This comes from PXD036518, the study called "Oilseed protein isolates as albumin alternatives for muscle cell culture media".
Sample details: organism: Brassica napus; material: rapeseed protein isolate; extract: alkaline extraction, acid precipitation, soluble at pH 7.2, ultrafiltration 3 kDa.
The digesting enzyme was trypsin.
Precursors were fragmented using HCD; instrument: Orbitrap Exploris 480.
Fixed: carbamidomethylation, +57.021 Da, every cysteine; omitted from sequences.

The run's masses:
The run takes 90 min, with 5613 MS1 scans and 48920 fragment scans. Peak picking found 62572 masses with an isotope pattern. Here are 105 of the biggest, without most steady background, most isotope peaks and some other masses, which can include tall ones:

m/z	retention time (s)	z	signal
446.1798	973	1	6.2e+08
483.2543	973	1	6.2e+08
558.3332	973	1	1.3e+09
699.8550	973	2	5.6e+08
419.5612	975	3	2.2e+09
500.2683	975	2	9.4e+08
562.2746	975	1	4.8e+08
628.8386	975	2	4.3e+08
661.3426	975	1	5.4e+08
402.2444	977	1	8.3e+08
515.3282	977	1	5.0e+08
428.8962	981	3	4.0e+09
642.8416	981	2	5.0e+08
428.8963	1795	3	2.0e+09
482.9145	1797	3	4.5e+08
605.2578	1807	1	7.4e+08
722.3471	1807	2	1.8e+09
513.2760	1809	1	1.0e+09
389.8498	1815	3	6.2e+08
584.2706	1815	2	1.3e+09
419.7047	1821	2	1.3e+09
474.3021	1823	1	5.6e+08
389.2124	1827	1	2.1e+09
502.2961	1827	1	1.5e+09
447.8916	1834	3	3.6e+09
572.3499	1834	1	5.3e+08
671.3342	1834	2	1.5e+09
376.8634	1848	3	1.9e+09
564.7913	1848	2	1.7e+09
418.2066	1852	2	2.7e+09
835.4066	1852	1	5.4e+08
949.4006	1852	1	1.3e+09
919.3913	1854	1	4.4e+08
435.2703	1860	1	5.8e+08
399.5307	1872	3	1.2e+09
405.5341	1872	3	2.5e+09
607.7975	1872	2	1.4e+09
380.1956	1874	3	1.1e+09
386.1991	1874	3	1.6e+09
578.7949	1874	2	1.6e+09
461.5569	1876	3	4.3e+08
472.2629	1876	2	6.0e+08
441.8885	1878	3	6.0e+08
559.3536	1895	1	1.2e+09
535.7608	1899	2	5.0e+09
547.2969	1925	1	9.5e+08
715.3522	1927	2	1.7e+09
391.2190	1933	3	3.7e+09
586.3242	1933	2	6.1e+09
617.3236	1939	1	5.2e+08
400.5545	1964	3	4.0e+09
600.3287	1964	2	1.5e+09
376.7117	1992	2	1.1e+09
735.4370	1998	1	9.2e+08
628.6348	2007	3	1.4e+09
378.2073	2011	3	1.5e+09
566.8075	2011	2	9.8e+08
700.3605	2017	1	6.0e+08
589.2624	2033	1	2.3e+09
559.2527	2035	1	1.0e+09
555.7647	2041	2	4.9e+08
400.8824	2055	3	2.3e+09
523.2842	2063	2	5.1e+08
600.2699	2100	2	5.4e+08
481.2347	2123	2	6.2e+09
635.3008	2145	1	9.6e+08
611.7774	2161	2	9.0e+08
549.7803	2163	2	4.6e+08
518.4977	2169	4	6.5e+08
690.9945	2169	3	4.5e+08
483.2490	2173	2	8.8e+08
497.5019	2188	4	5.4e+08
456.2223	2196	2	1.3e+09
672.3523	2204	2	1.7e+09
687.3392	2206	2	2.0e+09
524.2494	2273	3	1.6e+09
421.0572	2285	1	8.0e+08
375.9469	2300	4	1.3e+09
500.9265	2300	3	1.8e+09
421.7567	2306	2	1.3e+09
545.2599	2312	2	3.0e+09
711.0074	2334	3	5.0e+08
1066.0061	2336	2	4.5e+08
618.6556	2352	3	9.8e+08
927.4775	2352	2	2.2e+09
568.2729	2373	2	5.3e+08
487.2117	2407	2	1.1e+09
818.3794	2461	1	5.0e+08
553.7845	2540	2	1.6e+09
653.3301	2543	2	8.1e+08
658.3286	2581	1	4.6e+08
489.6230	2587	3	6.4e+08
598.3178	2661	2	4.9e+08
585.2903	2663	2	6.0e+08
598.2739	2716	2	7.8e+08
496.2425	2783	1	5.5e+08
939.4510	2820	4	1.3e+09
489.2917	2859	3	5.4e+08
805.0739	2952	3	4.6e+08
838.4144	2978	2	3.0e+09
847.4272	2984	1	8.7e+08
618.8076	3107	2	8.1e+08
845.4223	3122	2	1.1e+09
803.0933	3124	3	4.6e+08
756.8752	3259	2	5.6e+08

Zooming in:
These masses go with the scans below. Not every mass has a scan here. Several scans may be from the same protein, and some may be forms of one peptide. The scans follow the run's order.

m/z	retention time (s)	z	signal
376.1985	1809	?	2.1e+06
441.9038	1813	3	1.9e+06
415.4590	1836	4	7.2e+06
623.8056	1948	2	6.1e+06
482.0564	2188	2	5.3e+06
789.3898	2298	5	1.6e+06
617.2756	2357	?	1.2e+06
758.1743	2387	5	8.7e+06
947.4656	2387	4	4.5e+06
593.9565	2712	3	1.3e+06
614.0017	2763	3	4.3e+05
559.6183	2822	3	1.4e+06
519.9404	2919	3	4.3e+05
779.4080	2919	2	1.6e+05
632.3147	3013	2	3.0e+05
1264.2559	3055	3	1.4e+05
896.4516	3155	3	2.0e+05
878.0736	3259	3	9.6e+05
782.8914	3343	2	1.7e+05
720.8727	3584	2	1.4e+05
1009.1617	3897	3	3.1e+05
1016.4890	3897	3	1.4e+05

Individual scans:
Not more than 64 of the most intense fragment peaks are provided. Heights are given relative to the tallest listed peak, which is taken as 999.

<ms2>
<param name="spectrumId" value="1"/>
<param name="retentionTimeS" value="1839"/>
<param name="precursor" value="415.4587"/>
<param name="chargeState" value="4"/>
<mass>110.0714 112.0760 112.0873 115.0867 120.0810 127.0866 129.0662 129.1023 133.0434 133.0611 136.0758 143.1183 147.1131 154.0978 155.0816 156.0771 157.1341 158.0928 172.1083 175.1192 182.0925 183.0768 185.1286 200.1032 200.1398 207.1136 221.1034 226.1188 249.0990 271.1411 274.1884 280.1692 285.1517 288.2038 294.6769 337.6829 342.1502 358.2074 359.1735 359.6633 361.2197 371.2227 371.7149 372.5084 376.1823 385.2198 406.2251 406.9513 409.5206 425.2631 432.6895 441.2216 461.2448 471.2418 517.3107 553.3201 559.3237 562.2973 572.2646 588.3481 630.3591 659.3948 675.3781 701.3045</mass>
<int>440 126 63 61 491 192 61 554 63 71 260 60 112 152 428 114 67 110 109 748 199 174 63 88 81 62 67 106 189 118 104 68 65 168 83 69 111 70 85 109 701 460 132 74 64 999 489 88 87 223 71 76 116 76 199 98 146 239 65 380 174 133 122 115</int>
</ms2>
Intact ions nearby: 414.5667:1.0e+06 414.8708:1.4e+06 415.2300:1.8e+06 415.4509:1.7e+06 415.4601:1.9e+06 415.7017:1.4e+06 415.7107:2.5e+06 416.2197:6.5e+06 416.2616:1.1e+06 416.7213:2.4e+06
Marked peaks: none
Possible identities: unknown

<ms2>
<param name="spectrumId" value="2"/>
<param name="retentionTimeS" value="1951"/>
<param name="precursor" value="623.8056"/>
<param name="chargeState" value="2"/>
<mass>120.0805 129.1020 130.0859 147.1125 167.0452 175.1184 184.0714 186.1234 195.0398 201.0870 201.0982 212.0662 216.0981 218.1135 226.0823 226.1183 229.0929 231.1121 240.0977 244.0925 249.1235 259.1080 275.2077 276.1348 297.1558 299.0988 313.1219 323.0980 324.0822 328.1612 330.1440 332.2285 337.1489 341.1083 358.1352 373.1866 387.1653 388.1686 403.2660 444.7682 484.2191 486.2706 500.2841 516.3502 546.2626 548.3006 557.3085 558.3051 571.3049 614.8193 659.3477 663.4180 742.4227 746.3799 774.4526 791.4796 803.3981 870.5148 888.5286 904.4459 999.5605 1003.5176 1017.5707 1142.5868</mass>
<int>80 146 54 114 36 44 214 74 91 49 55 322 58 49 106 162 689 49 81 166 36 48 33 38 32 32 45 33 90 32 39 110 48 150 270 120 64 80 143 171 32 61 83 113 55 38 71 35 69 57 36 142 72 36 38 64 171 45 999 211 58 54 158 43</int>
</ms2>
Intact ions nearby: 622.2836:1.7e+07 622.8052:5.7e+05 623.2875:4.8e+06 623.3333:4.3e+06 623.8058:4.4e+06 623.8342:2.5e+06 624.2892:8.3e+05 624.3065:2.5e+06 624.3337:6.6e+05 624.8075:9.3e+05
Marked peaks: y1+ +R 175.1184, y4+ +QEN 546.2626, y5+ +I 659.3477, y6+ +S 746.3799, y7+ +G 803.3981, y8+ +T 904.4459, y9+ +V 1003.5176, b2+ +EN 244.0925, b2-H2O+ 226.0823, a2+ 216.0981
Possible identities: {"ENVTGSIQENR": "strong"}
Protein: Dehydrin (HID58_083103, A0ABQ7YCM2)
Likely also present: NNEPQFLAGKK (2+), giving y1+ 147.1125, b2+ 229.0929, y2+ 275.2077, y3+ 332.2285, b3+ 358.1352, y4+ 403.2660, y5+ 516.3502, y6+ 663.4180, y7+ 791.4796, y8+ 888.5286, y9+ 1017.5707

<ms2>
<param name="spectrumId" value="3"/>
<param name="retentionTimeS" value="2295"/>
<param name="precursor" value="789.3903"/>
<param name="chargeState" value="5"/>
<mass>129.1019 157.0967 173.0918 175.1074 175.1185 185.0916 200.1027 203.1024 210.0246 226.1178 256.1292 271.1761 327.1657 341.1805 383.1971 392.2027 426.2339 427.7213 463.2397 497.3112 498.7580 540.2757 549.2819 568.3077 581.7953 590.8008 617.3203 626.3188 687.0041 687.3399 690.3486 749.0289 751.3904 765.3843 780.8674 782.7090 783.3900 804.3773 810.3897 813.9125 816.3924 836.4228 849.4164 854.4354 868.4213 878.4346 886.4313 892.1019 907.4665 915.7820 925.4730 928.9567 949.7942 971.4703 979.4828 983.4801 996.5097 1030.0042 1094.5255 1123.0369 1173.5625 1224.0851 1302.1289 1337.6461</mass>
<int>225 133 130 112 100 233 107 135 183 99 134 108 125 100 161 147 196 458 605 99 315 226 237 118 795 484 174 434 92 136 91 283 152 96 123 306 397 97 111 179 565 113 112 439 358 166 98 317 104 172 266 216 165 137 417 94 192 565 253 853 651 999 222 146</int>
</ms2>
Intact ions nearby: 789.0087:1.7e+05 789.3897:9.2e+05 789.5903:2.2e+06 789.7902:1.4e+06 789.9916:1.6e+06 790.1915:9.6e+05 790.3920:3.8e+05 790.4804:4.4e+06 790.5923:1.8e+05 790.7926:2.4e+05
Marked peaks: y1+ +R 175.1185, y10++ 617.3203, y13++ +QQH 813.9125, y14++ +E 878.4346, y15++ +T 928.9567, y16++ +T 979.4828, y17++ +T 1030.0042, y17+++ 687.0041, y18++ +E 1094.5255, y19++ +G 1123.0369, y19+++ 749.0289, y20++ +T 1173.5625, y20+++ 782.7090, y21++ +T 1224.0851, y21+++ 816.3924, y22+++ +V 849.4164, y23++ +G 1302.1289, y23+++ 868.4213, y24++ +A 1337.6461, y24+++ 892.1019, y25+++ +A 915.7820, b4+ 327.1657, b5+ +V 426.2339, b7+ +AA 568.3077, b11+ 854.4354, b12+ +A 925.4730, b13+ +A 996.5097, b31+++ 949.7942, b10-H2O+ 765.3843, b11-H2O+ 836.4228, b12-H2O+ 907.4665, int(GV-CO) 129.1019, int(GV) 157.0967, int(AT) 173.0918, int(TT-CO) 175.1074, int(TT-H2O) 185.0916, int(AAG) 200.1027, int(TT) 203.1024, int(PAG) 226.1178, y17+++ iso1 687.3399
Possible identities: {"TPAGVAAGTGAAATTAAGVTTGETTTEQQHHESLGEHLRR": "moderate", "PTAGVAAGTGAAATTAAGVTTGETTTEQQHHESLGEHLRR": "very weak"}
The order of two neighbouring residues is in doubt.
Protein: Dehydrin (HID58_083103, A0ABQ7YCM2), if the peptide is right

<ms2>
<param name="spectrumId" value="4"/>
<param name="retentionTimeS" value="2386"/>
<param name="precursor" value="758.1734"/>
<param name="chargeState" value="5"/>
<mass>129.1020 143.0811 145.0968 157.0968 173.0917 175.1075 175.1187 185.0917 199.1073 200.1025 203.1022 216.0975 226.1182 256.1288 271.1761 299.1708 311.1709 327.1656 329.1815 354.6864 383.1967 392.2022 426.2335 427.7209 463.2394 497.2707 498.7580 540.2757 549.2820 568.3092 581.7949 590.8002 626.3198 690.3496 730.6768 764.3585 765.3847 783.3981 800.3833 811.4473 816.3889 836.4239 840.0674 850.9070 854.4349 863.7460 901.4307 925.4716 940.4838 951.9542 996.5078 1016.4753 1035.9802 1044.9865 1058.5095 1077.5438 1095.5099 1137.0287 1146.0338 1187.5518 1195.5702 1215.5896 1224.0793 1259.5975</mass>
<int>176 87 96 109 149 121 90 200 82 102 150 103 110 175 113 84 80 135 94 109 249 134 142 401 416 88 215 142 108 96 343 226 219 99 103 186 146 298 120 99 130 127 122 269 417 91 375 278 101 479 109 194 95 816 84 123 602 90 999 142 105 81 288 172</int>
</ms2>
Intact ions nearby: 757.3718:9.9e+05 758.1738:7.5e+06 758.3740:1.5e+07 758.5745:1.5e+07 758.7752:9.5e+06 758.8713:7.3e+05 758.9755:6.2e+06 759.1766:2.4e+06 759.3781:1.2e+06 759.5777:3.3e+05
Marked peaks: y1+ +R 175.1187, y7+ 811.4473, y8+ +E 940.4838, y9+ +H 1077.5438, y13++ 800.3833, y14++ +T 850.9070, y15++ +T 901.4307, y16++ +T 951.9542, y17++ +E 1016.4753, y18++ +G 1044.9865, y19++ +T 1095.5099, y19+++ 730.6768, y20++ +T 1146.0338, y20+++ 764.3585, y21++ +V 1195.5702, y22++ +G 1224.0793, y22+++ 816.3889, y23++ +A 1259.5975, y23+++ 840.0674, y24+++ +A 863.7460, b2+ +PT 199.1073, b4+ +AG 327.1656, b5+ +V 426.2335, b6+ +A 497.2707, b7+ +A 568.3092, b10+ +GTG 783.3981, b11+ +A 854.4349, b12+ +A 925.4716, b13+ +A 996.5078, y2-NH3+ 271.1761, y18-H2O++ 1035.9802, y20-H2O++ 1137.0287, b10-H2O+ 765.3847, b11-H2O+ 836.4239, a4+ 299.1708, int(GV-CO) 129.1020, int(AA) 143.0811, int(TA-CO) 145.0968, int(GV) 157.0968, int(TA) 173.0917, int(TT-CO) 175.1075, int(TT-H2O) 185.0917, int(AAG) 200.1025, int(TT) 203.1022, int(GTG) 216.0975, int(TAGV) 329.1815
Possible identities: {"PTAGVAAGTGAAATTAAGVTTGETTTEQQHHESLGEHLR": "very weak", "TPAGVAAGTGAAATTAAGVTTGETTTEQQHHESLGEHLR": "very weak"}
The order of two neighbouring residues is in doubt.

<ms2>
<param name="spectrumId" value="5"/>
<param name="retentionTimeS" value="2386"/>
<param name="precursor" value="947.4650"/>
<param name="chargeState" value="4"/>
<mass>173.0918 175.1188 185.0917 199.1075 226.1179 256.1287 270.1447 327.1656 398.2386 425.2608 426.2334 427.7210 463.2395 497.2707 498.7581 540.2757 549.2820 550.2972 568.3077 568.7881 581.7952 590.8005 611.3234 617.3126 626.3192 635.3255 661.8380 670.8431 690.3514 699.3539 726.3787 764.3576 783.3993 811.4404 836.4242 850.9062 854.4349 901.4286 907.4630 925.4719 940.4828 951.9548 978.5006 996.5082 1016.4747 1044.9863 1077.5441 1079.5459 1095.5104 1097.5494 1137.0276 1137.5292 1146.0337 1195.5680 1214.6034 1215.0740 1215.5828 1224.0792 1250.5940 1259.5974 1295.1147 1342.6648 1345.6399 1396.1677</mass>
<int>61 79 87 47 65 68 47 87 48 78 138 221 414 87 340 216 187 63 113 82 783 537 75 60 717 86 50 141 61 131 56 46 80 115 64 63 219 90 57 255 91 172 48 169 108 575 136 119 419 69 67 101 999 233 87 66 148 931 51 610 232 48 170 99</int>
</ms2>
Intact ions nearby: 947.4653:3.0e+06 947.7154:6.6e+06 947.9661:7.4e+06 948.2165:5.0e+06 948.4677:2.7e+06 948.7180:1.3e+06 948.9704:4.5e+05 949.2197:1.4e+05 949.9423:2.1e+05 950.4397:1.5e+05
Marked peaks: y1+ +R 175.1188, y3+ +HL 425.2608, y5+ +GE 611.3234, y7+ +SL 811.4404, y8+ +E 940.4828, y9+ +H 1077.5441, y10+ +H 1214.6034, y11+ +Q 1342.6648, y14++ +TEQ 850.9062, y15++ +T 901.4286, y16++ +T 951.9548, y17++ +E 1016.4747, y18++ +G 1044.9863, y19++ +T 1095.5104, y20++ +T 1146.0337, y20+++ 764.3576, y21++ +V 1195.5680, y22++ +G 1224.0792, y23++ +A 1259.5974, y24++ +A 1295.1147, y25++ +T 1345.6399, y26++ +T 1396.1677, b2+ +TP 199.1075, b3+ +A 270.1447, b4+ +G 327.1656, b5+ +V 426.2334, b6+ +A 497.2707, b7+ +A 568.3077, b9+ +GT 726.3787, b10+ +G 783.3993, b11+ +A 854.4349, b12+ +A 925.4719, b13+ +A 996.5082, b14+ +T 1097.5494, y20-H2O++ 1137.0276, y20-NH3++ 1137.5292, y22-H2O++ 1215.0740, y23-H2O++ 1250.5940, b7-H2O+ 550.2972, b11-H2O+ 836.4242, b12-H2O+ 907.4630, b13-H2O+ 978.5006, b14-H2O+ 1079.5459, a5+ 398.2386, int(AT) 173.0918, int(PAG) 226.1179, y22-H2O++ iso1 1215.5828
Possible identities: {"TPAGVAAGTGAAATTAAGVTTGETTTEQQHHESLGEHLR": "moderate", "PTAGVAAGTGAAATTAAGVTTGETTTEQQHHESLGEHLR": "very weak"}
The order of two neighbouring residues is in doubt.
Protein: Dehydrin (HID58_083103, A0ABQ7YCM2), if the peptide is right

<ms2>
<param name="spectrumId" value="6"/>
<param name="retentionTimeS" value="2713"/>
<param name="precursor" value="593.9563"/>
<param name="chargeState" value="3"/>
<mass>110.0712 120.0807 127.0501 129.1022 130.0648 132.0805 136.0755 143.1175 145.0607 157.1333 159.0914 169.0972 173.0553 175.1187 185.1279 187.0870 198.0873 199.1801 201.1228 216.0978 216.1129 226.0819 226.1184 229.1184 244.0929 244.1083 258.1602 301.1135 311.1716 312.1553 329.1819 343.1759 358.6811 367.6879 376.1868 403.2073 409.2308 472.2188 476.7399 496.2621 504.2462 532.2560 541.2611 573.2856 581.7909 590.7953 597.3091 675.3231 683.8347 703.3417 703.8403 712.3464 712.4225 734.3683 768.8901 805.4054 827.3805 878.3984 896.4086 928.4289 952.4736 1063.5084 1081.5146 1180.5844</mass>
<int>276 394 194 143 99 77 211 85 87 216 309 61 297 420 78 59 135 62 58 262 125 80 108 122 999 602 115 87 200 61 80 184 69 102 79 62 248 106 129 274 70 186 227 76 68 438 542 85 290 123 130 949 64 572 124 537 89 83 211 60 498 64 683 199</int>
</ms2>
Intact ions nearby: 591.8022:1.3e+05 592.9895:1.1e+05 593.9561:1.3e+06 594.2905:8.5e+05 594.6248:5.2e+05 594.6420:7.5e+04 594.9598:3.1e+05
Marked peaks: y1+ +R 175.1187, y3+ +PH 409.2308, y4+ +S 496.2621, y5+ +T 597.3091, y6+ +H 734.3683, y6++ 367.6879, y7+ +A 805.4054, y7++ 403.2073, y8+ +F 952.4736, y8++ 476.7399, y9+ +E 1081.5146, y9++ 541.2611, y10+ +V 1180.5844, y10++ 590.7953, y11++ +W 683.8347, y12++ +G 712.3464, y13++ +L 768.8901, b2+ +GD 173.0553, b3+ +A 244.0929, y6-H2O++ 358.6811, y9-H2O+ 1063.5084, y9-H2O++ 532.2560, y10-H2O++ 581.7909, y11-NH3++ 675.3231, y12-H2O++ 703.3417, b3-H2O+ 226.0819, a2+ 145.0607, a3+ 216.0978, int(AL-CO) 157.1333, int(AL) 185.1279, int(VE-CO) 201.1228, int(GW-CO) 216.1129, int(VE) 229.1184, int(GW) 244.1083, int(GWV) 343.1759, int(VEF) 376.1868, int(GWVE) 472.2188, imm H 110.0712, imm F 120.0807, imm W 159.0914, y12-H2O++ iso1 703.8403
Possible identities: {"GDALGWVEFAHTSPHR": "very strong"}
Protein: F-box domain-containing protein (HID58_062382, A0ABQ8A1A1)

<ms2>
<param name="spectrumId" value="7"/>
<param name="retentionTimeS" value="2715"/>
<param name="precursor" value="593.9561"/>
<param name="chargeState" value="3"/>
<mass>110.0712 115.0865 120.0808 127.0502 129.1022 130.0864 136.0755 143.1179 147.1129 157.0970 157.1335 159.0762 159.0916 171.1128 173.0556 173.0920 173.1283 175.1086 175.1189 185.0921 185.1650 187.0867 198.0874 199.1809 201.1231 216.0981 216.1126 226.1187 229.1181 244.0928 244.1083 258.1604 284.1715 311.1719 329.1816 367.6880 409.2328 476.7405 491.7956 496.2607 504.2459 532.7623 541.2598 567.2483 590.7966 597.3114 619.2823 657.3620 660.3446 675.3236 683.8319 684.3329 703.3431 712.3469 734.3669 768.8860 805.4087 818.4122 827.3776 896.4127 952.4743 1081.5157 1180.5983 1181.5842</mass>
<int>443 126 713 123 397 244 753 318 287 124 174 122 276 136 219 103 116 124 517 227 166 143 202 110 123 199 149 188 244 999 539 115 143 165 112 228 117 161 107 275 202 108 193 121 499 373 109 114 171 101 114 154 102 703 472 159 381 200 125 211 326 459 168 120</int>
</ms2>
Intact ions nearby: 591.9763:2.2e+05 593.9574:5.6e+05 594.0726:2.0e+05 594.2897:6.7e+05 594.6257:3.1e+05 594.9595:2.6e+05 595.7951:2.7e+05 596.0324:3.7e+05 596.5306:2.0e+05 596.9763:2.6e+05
The same precursor as scan 6 and at about the same time. Recurring here: scan 6's y8++, y9+, y9++, y10+, y10++, y11++, y12++ and y13++.
Marked peaks: y1+ +R 175.1189, y3+ +PH 409.2328, y4+ +S 496.2607, y5+ +T 597.3114, y6+ +H 734.3669, y6++ 367.6880, y7+ +A 805.4087, y8+ +F 952.4743, y8++ 476.7405, y9+ +E 1081.5157, y9++ 541.2598, y10+ +V 1180.5983, y10++ 590.7966, y11++ +W 683.8319, y12++ +G 712.3469, y13++ +L 768.8860, b2+ +GD 173.0556, b3+ +A 244.0928, y11-NH3++ 675.3236, y12-H2O++ 703.3431, a3+ 216.0981, int(LG-CO) 143.1179, int(SP-CO) 157.0970, int(LG) 171.1128, int(SP) 185.0921, int(VE-CO) 201.1231, int(GW-CO) 216.1126, int(VE) 229.1181, int(GW) 244.1083, imm H 110.0712, imm F 120.0808, imm W 159.0916, y11++ iso1 684.3329
Possible identities: {"GDALGWVEFAHTSPHR": "very strong"}
Protein: F-box domain-containing protein (HID58_062382, A0ABQ8A1A1)

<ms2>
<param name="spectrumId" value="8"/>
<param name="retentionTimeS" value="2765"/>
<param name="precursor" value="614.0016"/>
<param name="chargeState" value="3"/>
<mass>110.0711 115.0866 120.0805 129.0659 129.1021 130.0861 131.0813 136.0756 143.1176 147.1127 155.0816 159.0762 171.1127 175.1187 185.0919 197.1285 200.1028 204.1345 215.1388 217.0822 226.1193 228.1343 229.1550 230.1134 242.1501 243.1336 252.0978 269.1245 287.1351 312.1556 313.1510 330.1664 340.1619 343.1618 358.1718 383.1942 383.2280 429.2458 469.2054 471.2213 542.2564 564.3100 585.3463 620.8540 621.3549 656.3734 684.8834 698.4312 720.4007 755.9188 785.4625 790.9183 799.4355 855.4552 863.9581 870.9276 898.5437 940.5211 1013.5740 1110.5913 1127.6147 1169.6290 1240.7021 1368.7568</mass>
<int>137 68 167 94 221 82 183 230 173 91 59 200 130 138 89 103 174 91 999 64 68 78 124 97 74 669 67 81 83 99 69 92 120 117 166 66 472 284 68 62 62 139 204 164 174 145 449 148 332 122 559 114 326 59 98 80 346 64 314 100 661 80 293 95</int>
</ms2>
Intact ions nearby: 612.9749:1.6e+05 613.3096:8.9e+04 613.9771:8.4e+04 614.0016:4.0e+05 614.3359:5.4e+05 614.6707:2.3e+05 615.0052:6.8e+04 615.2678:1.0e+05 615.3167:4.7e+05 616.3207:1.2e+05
Marked peaks: y1+ +K 147.1127, y2+ +G 204.1345, y4+ +PQ 429.2458, y5+ +R 585.3463, y6+ +L 698.4312, y7+ +S 785.4625, y8+ +L 898.5437, y9+ +D 1013.5740, y10+ +N 1127.6147, y10++ 564.3100, y11+ +L 1240.7021, y11++ 620.8540, y12++ +A 656.3734, y13+ +G 1368.7568, y13++ 684.8834, y14++ +A 720.4007, y15++ +A 755.9188, y16++ +S 799.4355, y17++ +E 863.9581, b2+ +LE 243.1336, b3+ +S 330.1664, y1-H2O+ 129.1021, y1-NH3+ 130.0861, y10-NH3+ 1110.5913, y16-NH3++ 790.9183, b3-H2O+ 312.1556, b4-H2O+ 383.1942, a2+ 215.1388, int(AG) 129.0659, int(SA-CO) 131.0813, int(SA) 159.0762, int(AAG) 200.1028, int(ES) 217.0822, int(PQ) 226.1193, int(LN) 228.1343, int(SAA) 230.1134, int(GAL) 242.1501, int(SAAG) 287.1351, int(LND) 343.1618, y11++ iso1 621.3549
Possible identities: {"LESAAGALNDLSLRPQGK": "very strong"}
Protein: Prefoldin subunit 5 (HID58_023277, A0ABQ8D1M7)

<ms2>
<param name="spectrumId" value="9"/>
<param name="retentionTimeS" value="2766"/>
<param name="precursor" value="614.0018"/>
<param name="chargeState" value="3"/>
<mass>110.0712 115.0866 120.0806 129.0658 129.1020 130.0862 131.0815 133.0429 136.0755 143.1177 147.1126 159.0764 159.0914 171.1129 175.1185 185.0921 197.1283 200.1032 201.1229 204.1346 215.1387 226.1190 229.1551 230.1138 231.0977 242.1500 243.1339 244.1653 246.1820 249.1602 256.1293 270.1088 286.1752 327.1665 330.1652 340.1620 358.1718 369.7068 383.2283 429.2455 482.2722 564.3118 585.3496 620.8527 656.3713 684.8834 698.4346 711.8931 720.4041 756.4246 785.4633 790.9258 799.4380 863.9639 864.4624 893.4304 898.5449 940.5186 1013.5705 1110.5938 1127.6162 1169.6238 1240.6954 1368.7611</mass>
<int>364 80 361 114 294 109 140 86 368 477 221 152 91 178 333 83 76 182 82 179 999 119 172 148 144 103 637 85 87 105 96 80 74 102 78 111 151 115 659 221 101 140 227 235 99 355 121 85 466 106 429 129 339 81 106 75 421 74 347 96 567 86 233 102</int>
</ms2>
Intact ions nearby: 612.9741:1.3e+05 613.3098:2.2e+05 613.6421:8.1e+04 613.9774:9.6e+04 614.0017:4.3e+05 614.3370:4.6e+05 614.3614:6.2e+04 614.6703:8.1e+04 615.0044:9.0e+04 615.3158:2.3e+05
The same precursor as scan 8 and at about the same time. Recurring here: that scan's y11+, y11++, y12++, y13+, y13++, y14++, y16++ and y17++.
Marked peaks: y1+ +K 147.1126, y2+ +G 204.1346, y4+ +PQ 429.2455, y5+ +R 585.3496, y6+ +L 698.4346, y7+ +S 785.4633, y8+ +L 898.5449, y9+ +D 1013.5705, y10+ +N 1127.6162, y10++ 564.3118, y11+ +L 1240.6954, y11++ 620.8527, y12++ +A 656.3713, y13+ +G 1368.7611, y13++ 684.8834, y14++ +A 720.4041, y16++ +SA 799.4380, y17++ +E 863.9639, b2+ +LE 243.1339, b3+ +S 330.1652, y1-H2O+ 129.1020, y1-NH3+ 130.0862, y10-NH3+ 1110.5938, y14-NH3++ 711.8931, y16-NH3++ 790.9258, a2+ 215.1387, int(AG) 129.0658, int(SA-CO) 131.0815, int(SA) 159.0764, int(AAG) 200.1032, int(LS) 201.1229, int(PQ) 226.1190, int(SAA) 230.1138, int(GAL) 242.1500, y17++ iso1 864.4624
Possible identities: {"LESAAGALNDLSLRPQGK": "very strong"}
Protein: Prefoldin subunit 5 (HID58_023277, A0ABQ8D1M7)

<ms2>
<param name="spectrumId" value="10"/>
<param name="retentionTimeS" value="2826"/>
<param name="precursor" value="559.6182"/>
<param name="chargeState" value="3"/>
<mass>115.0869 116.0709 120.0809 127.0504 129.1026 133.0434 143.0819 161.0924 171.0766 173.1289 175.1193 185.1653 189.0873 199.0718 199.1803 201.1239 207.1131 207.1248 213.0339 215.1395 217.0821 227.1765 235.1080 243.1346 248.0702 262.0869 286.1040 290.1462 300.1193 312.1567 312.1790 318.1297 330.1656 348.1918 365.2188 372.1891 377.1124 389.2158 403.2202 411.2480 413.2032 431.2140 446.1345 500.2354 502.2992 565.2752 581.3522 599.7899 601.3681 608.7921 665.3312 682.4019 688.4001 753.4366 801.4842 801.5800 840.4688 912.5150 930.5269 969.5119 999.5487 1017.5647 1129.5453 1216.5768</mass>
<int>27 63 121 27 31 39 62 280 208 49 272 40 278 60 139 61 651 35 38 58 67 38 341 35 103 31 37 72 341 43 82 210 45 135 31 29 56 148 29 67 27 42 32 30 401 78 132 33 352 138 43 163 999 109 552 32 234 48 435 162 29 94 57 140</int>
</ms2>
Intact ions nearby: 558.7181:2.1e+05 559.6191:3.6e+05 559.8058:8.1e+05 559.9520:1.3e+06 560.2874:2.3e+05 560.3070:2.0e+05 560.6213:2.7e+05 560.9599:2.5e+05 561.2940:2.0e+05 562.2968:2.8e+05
Marked peaks: y1+ +R 175.1193, y2+ +H 312.1790, y3+ +V 411.2480, y5+ +GL 581.3522, y6+ +T 682.4019, y7+ +A 753.4366, y8+ +S 840.4688, y9+ +E 969.5119, y10+ +C 1129.5453, y10++ 565.2752, y11+ +S 1216.5768, y11++ 608.7921, y12++ +I 665.3312, b2+ +SF 235.1080, b3+ +L 348.1918, y11-H2O++ 599.7899, a2+ 207.1131, int(SCE) 377.1124, imm F 120.0809, imm C(cam) 133.0434
Possible identities: {"SFLISCESATGLVHR": "very strong"}
Protein: F-box domain-containing protein (HID58_062382, A0ABQ8A1A1)

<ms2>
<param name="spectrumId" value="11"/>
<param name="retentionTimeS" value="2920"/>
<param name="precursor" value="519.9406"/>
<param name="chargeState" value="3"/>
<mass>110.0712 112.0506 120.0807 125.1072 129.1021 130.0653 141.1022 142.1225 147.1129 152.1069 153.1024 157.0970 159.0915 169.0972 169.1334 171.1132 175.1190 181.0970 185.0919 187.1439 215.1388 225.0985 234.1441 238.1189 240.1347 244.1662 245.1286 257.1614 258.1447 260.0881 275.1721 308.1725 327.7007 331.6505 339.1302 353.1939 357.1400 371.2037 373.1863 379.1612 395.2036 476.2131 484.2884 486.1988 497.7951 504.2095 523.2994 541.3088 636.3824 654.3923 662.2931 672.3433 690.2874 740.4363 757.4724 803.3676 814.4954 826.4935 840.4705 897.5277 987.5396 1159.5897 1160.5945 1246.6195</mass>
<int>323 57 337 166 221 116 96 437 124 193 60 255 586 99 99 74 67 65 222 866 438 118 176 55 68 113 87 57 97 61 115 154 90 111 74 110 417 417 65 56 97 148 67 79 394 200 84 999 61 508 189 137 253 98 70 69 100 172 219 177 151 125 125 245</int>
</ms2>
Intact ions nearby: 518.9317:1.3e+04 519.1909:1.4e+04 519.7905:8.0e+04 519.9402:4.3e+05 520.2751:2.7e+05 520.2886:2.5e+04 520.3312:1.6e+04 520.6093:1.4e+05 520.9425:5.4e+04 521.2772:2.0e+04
Marked peaks: y1+ +K 147.1129, y2+ +S 234.1441, y3+ +H 371.2037, y4+ +I 484.2884, y5+ +G 541.3088, y6+ +I 654.3923, y6++ 327.7007, y7+ +W 840.4705, y8+ +F 987.5396, y10+ +GD 1159.5897, y11+ +S 1246.6195, y12++ +P 672.3433, b2+ +LT 215.1388, y1-H2O+ 129.1021, y3-H2O+ 353.1939, y5-H2O+ 523.2994, y6-H2O+ 636.3824, a2+ 187.1439, int(PS-CO) 157.0970, int(IG) 171.1132, int(PS) 185.0919, int(HS) 225.0985, int(SGD) 260.0881, int(GIH) 308.1725, int(PSGD) 357.1400, int(GIHS) 395.2036, int(PSGDF) 504.2095, int(PSGDFW) 690.2874, imm H 110.0712, imm F 120.0807, imm W 159.0915, y10+ iso1 1160.5945
Possible identities: {"LTPSGDFWIGIHSK": "very strong"}
Protein: F-box domain-containing protein (HID58_062382, A0ABQ8A1A1)

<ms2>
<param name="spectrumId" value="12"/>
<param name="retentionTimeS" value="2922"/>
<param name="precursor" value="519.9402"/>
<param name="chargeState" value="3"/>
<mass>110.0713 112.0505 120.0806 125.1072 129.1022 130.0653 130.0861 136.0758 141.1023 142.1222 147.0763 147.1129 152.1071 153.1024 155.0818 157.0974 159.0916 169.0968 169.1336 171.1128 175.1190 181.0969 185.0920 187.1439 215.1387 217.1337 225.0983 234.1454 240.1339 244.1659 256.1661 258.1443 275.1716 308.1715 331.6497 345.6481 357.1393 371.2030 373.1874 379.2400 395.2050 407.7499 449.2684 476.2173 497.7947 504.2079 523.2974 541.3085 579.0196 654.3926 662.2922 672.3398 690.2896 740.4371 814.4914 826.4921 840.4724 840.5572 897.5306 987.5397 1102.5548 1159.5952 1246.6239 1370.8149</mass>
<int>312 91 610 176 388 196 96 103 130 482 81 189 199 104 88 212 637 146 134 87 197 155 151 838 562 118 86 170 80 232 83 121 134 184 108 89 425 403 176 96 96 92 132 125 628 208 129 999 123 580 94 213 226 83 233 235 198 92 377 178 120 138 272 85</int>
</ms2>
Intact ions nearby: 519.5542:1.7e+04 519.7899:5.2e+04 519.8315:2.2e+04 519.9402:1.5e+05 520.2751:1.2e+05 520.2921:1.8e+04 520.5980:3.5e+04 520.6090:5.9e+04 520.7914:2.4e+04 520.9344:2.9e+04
The same precursor as scan 11 and at about the same time. Recurring here: scan 11's y3+, y5+, y6+, y7+, y8+, y10+, y11+ and y12++.
Marked peaks: y1+ +K 147.1129, y2+ +S 234.1454, y3+ +H 371.2030, y5+ +GI 541.3085, y6+ +I 654.3926, y7+ +W 840.4724, y8+ +F 987.5397, y10+ +GD 1159.5952, y11+ +S 1246.6239, y12++ +P 672.3398, b2+ +LT 215.1387, y1-H2O+ 129.1022, y1-NH3+ 130.0861, y5-H2O+ 523.2974, a2+ 187.1439, int(PS-CO) 157.0974, int(IG) 171.1128, int(PS) 185.0920, int(HS) 225.0983, int(GIH) 308.1715, int(PSGD) 357.1393, int(GIHS) 395.2050, int(PSGDF) 504.2079, int(PSGDFW) 690.2896, imm H 110.0713, imm F 120.0806, imm W 159.0916
Possible identities: {"LTPSGDFWIGIHSK": "very strong"}
Protein: F-box domain-containing protein (HID58_062382, A0ABQ8A1A1)

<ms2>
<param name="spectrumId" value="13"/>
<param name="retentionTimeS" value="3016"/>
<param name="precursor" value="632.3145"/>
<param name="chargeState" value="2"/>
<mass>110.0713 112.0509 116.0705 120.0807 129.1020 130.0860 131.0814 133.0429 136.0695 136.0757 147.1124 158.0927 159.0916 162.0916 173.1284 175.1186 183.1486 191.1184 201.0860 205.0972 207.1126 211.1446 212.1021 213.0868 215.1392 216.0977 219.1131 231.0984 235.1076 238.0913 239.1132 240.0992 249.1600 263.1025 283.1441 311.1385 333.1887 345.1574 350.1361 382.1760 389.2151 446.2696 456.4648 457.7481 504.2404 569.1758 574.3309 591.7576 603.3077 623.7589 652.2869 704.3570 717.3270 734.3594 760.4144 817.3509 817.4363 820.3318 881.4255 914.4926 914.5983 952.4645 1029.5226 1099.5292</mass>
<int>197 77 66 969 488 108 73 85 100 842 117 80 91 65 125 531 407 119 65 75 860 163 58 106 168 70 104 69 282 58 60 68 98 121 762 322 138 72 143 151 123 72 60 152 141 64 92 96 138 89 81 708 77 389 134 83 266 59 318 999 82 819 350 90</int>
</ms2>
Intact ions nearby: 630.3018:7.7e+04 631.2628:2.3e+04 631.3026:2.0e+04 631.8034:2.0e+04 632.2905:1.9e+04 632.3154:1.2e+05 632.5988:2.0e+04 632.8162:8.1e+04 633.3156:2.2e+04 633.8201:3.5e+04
Marked peaks: y1+ +R 175.1186, y3+ +VD 389.2151, y4+ +D 504.2404, y5+ +V 603.3077, y6+ +T 704.3570, y7+ +I 817.4363, y8+ +P 914.4926, y8++ 457.7481, y9+ +D 1029.5226, b2+ +SF 235.1076, b3+ +D 350.1361, y1-NH3+ 158.0927, a2+ 207.1126, int(PI-CO) 183.1486, int(PI) 211.1446, int(DP) 213.0868, int(IT) 215.1392, int(FD) 263.1025, imm F 120.0807
Possible identities: {"SFDPITVDVDR": "very strong"}
Protein: protein disulfide-isomerase (BnaA09g55010D, A0A078IY55)

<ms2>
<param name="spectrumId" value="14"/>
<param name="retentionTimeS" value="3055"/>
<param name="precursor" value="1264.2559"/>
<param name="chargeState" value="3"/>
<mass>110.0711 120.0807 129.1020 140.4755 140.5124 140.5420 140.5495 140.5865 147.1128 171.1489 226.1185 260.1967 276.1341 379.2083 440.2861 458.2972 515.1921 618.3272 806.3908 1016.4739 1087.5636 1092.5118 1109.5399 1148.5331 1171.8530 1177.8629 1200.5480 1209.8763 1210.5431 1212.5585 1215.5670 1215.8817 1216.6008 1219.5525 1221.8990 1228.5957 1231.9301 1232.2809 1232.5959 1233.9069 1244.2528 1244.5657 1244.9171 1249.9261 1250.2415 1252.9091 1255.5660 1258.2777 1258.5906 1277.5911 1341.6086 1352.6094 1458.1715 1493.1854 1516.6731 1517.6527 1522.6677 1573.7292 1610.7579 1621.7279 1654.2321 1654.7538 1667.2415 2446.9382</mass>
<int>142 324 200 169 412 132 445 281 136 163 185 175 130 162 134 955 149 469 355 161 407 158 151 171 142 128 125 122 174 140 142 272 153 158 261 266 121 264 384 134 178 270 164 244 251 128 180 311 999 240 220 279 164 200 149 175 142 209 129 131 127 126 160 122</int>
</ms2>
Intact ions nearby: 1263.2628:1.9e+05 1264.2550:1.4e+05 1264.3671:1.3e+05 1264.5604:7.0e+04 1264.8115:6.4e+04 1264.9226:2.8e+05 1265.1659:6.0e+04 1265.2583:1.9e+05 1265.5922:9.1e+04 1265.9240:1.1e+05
Marked peaks: none
Possible identities: unidentified

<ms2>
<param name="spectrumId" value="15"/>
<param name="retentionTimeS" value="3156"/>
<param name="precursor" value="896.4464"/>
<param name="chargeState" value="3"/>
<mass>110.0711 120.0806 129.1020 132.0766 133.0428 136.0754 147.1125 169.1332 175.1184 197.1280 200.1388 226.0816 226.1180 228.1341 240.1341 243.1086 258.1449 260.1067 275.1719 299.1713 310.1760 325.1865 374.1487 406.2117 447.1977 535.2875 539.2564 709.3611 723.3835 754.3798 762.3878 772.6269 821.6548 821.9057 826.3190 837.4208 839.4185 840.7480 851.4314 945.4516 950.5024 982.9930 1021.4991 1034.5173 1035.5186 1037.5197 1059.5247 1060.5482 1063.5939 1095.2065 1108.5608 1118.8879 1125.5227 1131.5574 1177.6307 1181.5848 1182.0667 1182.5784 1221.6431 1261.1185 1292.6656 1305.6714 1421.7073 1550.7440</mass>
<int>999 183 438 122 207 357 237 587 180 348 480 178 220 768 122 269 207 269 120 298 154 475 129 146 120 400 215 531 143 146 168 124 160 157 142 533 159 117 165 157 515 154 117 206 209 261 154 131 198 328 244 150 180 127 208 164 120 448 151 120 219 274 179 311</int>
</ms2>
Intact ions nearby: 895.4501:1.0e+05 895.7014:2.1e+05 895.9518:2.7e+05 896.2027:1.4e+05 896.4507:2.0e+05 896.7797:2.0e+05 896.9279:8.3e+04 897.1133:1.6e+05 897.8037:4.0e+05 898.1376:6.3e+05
Marked peaks: y1+ +K 147.1125, y2+ +Y 310.1760, y4+ +PQ 535.2875, y8+ 851.4314, y11+ +TGV 1108.5608, y12+ +I 1221.6431, y21++ 1125.5227, y22++ +L 1182.0667, b2+ +PV 197.1280, b3+ +Q 325.1865, y1-H2O+ 129.1020, a2+ 169.1332, int(GVA) 228.1341, int(TGV-H2O) 240.1341, int(TGV) 258.1449, imm H 110.0711, imm F 120.0806, imm Y 136.0754
Possible identities: {"PVQLTDEFGNPMHITGVASSAPQYK": "strong"}
Protein: Dehydrin (HID58_083103, A0ABQ7YCM2)

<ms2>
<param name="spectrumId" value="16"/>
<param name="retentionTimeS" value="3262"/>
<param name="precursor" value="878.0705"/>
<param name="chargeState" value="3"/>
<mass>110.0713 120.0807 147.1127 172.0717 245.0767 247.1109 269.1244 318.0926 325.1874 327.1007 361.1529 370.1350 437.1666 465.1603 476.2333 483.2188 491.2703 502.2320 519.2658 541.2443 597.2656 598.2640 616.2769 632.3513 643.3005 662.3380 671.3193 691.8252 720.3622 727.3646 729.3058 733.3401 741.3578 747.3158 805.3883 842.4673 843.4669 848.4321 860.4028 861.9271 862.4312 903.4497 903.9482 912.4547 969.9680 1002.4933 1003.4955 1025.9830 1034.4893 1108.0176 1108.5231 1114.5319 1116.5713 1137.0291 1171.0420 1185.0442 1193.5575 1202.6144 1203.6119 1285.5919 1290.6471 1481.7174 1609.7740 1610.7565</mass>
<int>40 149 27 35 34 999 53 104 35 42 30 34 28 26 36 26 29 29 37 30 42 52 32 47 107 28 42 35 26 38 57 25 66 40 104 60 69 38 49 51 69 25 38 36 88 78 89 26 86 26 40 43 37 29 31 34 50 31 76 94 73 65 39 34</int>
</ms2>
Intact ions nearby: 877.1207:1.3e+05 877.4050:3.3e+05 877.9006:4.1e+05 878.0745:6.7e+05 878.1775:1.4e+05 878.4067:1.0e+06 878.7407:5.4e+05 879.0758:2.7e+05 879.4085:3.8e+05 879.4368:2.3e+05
Marked peaks: y2+ +PM 247.1109, y3+ +N 361.1529, b2+ +GN 172.0717, b3+ +P 269.1244, b5+ +IH 519.2658, b6+ +L 632.3513, b8+ +TD 848.4321, b10+ +EH 1114.5319, b12+ +GN 1285.5919, b12++ 643.3005, b13++ +P 691.8252, b14+ +V 1481.7174, b14++ 741.3578, b15+ +Q 1609.7740, b15++ 805.3883, b16++ +L 861.9271, b17++ +T 912.4547, b18++ +D 969.9680, b19++ +E 1034.4893, b20++ +F 1108.0176, b22++ +GN 1193.5575, b17-H2O++ 903.4497, b17-NH3++ 903.9482, b19-NH3++ 1025.9830, b22-NH3++ 1185.0442, a5+ 491.2703, int(DE) 245.0767, int(NPI) 325.1874, imm H 110.0713, imm F 120.0807, b16++ iso1 862.4312, b20++ iso1 1108.5231
Possible identities: {"GNPIHLTDEHGNPVQLTDEFGNPM": "very strong"}
Protein: Dehydrin (HID58_083103, A0ABQ7YCM2)

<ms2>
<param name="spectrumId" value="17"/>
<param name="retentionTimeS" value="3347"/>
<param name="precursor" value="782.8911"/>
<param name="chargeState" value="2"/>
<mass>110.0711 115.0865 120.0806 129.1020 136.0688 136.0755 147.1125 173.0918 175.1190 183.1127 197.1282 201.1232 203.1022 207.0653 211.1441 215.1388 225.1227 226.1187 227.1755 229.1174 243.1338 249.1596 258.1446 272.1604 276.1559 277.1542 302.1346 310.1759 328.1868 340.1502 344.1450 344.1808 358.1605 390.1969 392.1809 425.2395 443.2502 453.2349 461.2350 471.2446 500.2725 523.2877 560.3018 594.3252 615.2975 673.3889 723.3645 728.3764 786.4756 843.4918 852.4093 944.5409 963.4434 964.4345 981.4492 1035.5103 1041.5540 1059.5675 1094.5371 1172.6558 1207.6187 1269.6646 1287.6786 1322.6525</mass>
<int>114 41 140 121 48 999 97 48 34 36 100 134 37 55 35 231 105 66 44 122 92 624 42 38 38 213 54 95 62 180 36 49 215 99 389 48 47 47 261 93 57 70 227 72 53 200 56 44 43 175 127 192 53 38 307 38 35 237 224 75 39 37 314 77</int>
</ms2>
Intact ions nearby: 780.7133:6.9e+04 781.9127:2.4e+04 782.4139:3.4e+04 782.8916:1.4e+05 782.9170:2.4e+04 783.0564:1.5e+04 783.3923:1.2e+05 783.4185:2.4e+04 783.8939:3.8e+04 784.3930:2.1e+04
Marked peaks: y1+ +K 147.1125, y2+ +Y 310.1759, y4+ +NV 523.2877, y5+ +A 594.3252, y6+ +E 723.3645, y7+ +E 852.4093, y8+ +E 981.4492, y9+ +L 1094.5371, y10+ +L 1207.6187, y11+ +D 1322.6525, b2+ +EL 243.1338, b3+ +D 358.1605, b4+ +L 471.2446, y1-H2O+ 129.1020, y8-H2O+ 963.4434, b2-H2O+ 225.1227, b3-H2O+ 340.1502, b4-H2O+ 453.2349, a2+ 215.1388, a4+ 443.2502, imm Y 136.0755
Possible identities: {"ELDLLEEEANVYK": "very strong"}
Protein: Prefoldin subunit 6 (HID58_034551, A0ABQ8C412)

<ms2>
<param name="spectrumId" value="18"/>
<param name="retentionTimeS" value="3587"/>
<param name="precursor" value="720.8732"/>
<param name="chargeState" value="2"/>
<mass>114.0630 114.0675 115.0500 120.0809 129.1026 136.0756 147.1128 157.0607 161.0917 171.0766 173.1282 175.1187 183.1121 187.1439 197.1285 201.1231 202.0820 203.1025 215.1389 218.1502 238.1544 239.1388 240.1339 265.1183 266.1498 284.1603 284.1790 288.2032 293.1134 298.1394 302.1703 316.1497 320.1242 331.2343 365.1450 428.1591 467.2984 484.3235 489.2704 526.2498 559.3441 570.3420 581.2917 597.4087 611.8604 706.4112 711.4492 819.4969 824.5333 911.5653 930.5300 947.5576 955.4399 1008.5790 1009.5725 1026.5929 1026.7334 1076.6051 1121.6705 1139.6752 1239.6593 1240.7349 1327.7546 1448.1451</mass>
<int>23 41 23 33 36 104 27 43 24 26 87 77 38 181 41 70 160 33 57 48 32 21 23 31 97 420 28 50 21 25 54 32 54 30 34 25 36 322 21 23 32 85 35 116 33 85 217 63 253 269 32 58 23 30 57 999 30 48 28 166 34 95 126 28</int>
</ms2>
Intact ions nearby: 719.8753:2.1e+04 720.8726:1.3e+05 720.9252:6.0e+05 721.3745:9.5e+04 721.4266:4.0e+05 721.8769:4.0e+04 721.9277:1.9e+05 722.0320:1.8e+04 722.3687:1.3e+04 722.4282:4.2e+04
Marked peaks: y1+ +K 147.1128, y2+ +A 218.1502, y3+ +L 331.2343, y5+ +EV 559.3441, y6+ +F 706.4112, y7+ +L 819.4969, y8+ +Q 947.5576, y9+ +E 1076.6051, y10+ +Y 1239.6593, b2+ +SN 202.0820, b3+ +Y 365.1450, y1-H2O+ 129.1026, y2-NH3+ 201.1231, y8-NH3+ 930.5300, imm F 120.0809, imm Y 136.0756
Possible identities: {"SNYEQLFEVLAK": "very strong"}
Protein: Prefoldin subunit 5 (HID58_023277, A0ABQ8D1M7)

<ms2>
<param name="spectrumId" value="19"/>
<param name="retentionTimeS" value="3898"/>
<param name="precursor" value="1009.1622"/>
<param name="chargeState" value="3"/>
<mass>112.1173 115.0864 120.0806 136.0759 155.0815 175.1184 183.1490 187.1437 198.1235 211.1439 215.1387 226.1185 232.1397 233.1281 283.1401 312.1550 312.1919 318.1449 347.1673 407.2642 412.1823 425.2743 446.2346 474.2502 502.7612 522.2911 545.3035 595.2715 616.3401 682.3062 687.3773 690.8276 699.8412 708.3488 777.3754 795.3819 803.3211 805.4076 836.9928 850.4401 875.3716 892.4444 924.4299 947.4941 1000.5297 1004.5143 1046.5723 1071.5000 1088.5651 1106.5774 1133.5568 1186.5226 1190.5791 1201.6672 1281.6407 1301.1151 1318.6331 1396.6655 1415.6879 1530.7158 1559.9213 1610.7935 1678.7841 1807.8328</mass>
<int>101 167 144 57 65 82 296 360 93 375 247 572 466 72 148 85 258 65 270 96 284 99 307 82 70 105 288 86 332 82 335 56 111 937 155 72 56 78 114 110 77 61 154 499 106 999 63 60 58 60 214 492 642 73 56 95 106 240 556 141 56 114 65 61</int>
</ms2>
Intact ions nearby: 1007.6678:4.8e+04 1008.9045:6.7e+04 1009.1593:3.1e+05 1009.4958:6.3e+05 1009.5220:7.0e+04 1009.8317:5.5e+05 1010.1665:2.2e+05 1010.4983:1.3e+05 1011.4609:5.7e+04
Marked peaks: y1+ +R 175.1184, y2+ +G 232.1397, y3+ +D 347.1673, y4+ +V 446.2346, y5+ +V 545.3035, y6+ +A 616.3401, y7+ +A 687.3773, y8+ +Y 850.4401, y9+ +P 947.4941, y9++ 474.2502, y10+ +G 1004.5143, y10++ 502.7612, y11+ +E 1133.5568, y12+ +G 1190.5791, y13+ +Q 1318.6331, y14+ +P 1415.6879, y14++ 708.3488, y15+ +D 1530.7158, y25++ 1301.1151, b2+ +TI 215.1387, b3+ +P 312.1919, b4+ +I 425.2743, b11+ 1106.5774, b15+ 1610.7935, y14-NH3++ 699.8412, b4-H2O+ 407.2642, b11-H2O+ 1088.5651, a2+ 187.1437, int(GP) 155.0815, int(IP-CO) 183.1490, int(PQ-CO) 198.1235, int(IP) 211.1439, int(PQ) 226.1185, int(PQG) 283.1401, int(PVD) 312.1550, int(GPY) 318.1449, int(PQGE) 412.1823, int(PIPVD) 522.2911, int(PVDGPE) 595.2715, imm F 120.0806, imm Y 136.0759
Possible identities: {"TIPIPVDGPESIEFDPQGEGPYAAVVDGR": "very strong"}
Protein: F-box domain-containing protein (HID58_062382, A0ABQ8A1A1)

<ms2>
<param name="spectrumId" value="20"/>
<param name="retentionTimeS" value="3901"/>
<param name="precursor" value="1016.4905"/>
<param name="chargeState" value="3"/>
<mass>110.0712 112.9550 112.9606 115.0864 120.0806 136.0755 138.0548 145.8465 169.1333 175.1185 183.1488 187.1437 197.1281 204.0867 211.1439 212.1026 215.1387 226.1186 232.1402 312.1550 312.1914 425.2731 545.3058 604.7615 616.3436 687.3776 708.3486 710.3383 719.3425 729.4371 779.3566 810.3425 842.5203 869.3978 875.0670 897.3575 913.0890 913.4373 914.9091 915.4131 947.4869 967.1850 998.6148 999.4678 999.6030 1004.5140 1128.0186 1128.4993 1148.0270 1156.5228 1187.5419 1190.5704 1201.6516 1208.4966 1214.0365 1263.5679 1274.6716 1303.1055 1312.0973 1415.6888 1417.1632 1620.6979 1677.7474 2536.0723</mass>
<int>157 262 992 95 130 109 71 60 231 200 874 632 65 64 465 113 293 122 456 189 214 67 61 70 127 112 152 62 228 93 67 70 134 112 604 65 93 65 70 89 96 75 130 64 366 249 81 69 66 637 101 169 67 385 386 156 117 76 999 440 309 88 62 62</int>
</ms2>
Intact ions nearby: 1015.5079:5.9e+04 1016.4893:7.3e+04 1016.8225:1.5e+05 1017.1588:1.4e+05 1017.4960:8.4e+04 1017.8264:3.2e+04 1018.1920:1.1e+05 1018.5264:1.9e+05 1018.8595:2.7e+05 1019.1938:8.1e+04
Relative to scan 19, this peptide measures about 21.98 Da heavier. Shared peaks include that scan's y5+, y6+, y7+, y9+, y10+, y12+, y14+ and y14++. Shifted by that mass, divided by the ion's charge: that scan's y25++ to 1312.0973.
Marked peaks: y1+ +R 175.1185, y2+ +G 232.1402, y5+ +VVD 545.3058, y6+ +A 616.3436, y7+ +A 687.3776, y9+ +PY 947.4869, y10+ +G 1004.5140, y12+ +GE 1190.5704, y14+ +PQ 1415.6888, y14++ 708.3486, y17++ +E[Cation:Na]FD 914.9091, y21++ 1128.0186, y22++ +G 1156.5228, y23++ +D 1214.0365, y24++ +V 1263.5679, y25++ +P 1312.0973, y27++ +PI 1417.1632, b2+ +TI 215.1387, b3+ +P 312.1914, b4+ +I 425.2731, b2-H2O+ 197.1281, b12-H2O+ 1201.6516, a2+ 187.1437, int(IP-CO) 183.1488, int(IP) 211.1439, int(PQ) 226.1186, int(PVD) 312.1550, imm F 120.0806, imm Y 136.0755, y17++ iso1 915.4131
Possible identities: {"TIPIPVDGPESIEFDPQGEGPYAAVVDGR with a sodium ion in place of a proton (+21.982 Da) (unlocalised)": "strong"}
Protein: F-box domain-containing protein (HID58_062382, A0ABQ8A1A1)

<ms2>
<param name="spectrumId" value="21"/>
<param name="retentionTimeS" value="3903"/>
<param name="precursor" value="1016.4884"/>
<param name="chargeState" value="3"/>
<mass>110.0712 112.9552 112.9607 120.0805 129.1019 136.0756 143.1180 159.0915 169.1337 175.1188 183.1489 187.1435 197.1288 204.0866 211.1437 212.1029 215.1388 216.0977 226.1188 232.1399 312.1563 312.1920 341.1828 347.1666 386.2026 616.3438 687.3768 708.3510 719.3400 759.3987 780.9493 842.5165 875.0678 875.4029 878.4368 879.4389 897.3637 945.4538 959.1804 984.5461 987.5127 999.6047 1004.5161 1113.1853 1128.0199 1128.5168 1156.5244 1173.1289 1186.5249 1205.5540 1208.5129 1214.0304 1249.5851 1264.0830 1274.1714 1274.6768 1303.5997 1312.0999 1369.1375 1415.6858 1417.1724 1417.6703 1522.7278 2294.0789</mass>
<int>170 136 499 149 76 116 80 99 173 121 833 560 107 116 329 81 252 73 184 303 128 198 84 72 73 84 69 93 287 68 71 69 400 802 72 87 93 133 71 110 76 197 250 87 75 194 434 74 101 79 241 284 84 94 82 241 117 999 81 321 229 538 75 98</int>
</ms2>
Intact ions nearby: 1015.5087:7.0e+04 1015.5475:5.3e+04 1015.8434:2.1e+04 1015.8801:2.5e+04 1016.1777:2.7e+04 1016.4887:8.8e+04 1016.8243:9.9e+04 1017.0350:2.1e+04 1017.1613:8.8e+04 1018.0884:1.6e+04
Marked peaks: y1+ +R 175.1188, y2+ +G 232.1399, y3+ +D 347.1666, y6+ +AVV 616.3438, y7+ +A 687.3768, y10+ +GPY 1004.5161, y14+ 1415.6858, y14++ 708.3510, y21++ 1128.0199, y22++ +G 1156.5244, y23++ +D 1214.0304, y25++ +PV 1312.0999, y27++ +PI 1417.1724, b2+ +TI 215.1388, b3+ +P 312.1920, b2-H2O+ 197.1288, a2+ 187.1435, int(PVD) 312.1563, imm F 120.0805, imm Y 136.0756, y21++ iso1 1128.5168, y27++ iso1 1417.6703
Possible identities: {"TIPIPVDGPESIEFDPQGEGPYAAVVDGR, carrying a sodium ion in place of a proton (+21.982 Da) at an undetermined site": "weak"}
Protein: F-box domain-containing protein (HID58_062382, A0ABQ8A1A1), if the peptide is right

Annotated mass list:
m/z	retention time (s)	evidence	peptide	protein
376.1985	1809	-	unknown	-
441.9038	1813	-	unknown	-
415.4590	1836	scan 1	unknown	-
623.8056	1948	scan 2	ENVTGSIQENR	Dehydrin (A0ABQ7YCM2)
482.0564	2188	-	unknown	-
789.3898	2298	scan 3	TPAGVAAGTGAAATTAAGVTTGETTTEQQHHESLGEHLRR (uncertain)	Dehydrin (A0ABQ7YCM2), if the peptide is right
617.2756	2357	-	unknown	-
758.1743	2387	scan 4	PTAGVAAGTGAAATTAAGVTTGETTTEQQHHESLGEHLR (only a guess)	-
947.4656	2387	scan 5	TPAGVAAGTGAAATTAAGVTTGETTTEQQHHESLGEHLR (uncertain)	Dehydrin (A0ABQ7YCM2), if the peptide is right
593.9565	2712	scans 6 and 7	GDALGWVEFAHTSPHR	F-box domain-containing protein (A0ABQ8A1A1)
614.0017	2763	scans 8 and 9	LESAAGALNDLSLRPQGK	Prefoldin subunit 5 (A0ABQ8D1M7)
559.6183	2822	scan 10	SFLISCESATGLVHR	F-box domain-containing protein (A0ABQ8A1A1)
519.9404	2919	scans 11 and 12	LTPSGDFWIGIHSK	F-box domain-containing protein (A0ABQ8A1A1)
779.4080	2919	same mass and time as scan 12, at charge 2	LTPSGDFWIGIHSK	F-box domain-containing protein (A0ABQ8A1A1)
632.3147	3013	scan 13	SFDPITVDVDR	protein disulfide-isomerase (A0A078IY55)
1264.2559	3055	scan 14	unknown	-
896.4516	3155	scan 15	PVQLTDEFGNPMHITGVASSAPQYK	Dehydrin (A0ABQ7YCM2)
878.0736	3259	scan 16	GNPIHLTDEHGNPVQLTDEFGNPM	Dehydrin (A0ABQ7YCM2)
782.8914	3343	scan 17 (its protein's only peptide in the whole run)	ELDLLEEEANVYK	Prefoldin subunit 6 (A0ABQ8C412) (rests on one peptide)
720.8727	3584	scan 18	SNYEQLFEVLAK	Prefoldin subunit 5 (A0ABQ8D1M7)
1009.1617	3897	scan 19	TIPIPVDGPESIEFDPQGEGPYAAVVDGR	F-box domain-containing protein (A0ABQ8A1A1)
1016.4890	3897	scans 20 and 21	TIPIPVDGPESIEFDPQGEGPYAAVVDGR with a sodium ion in place of a proton (+21.982 Da); the site is not settled	F-box domain-containing protein (A0ABQ8A1A1)

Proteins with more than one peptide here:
- Scans 2, 15 and 16: 3 peptides of Dehydrin (HID58_083103, A0ABQ7YCM2). These scans cover residues 17-64 of its 188 residues. Scans 3 and 5 may belong here too.
- Scans 6, 7, 10, 11, 12, 19 and 20: 4 peptides of F-box domain-containing protein (HID58_062382, A0ABQ8A1A1). These scans cover residues 46-74, 80-95, 225-239 and 265-278 of its 862 residues. Scan 21 may belong here too.
- Scans 8, 9 and 18: 2 peptides of Prefoldin subunit 5 (HID58_023277, A0ABQ8D1M7). These scans cover residues 70-87 and 139-150 of its 175 residues.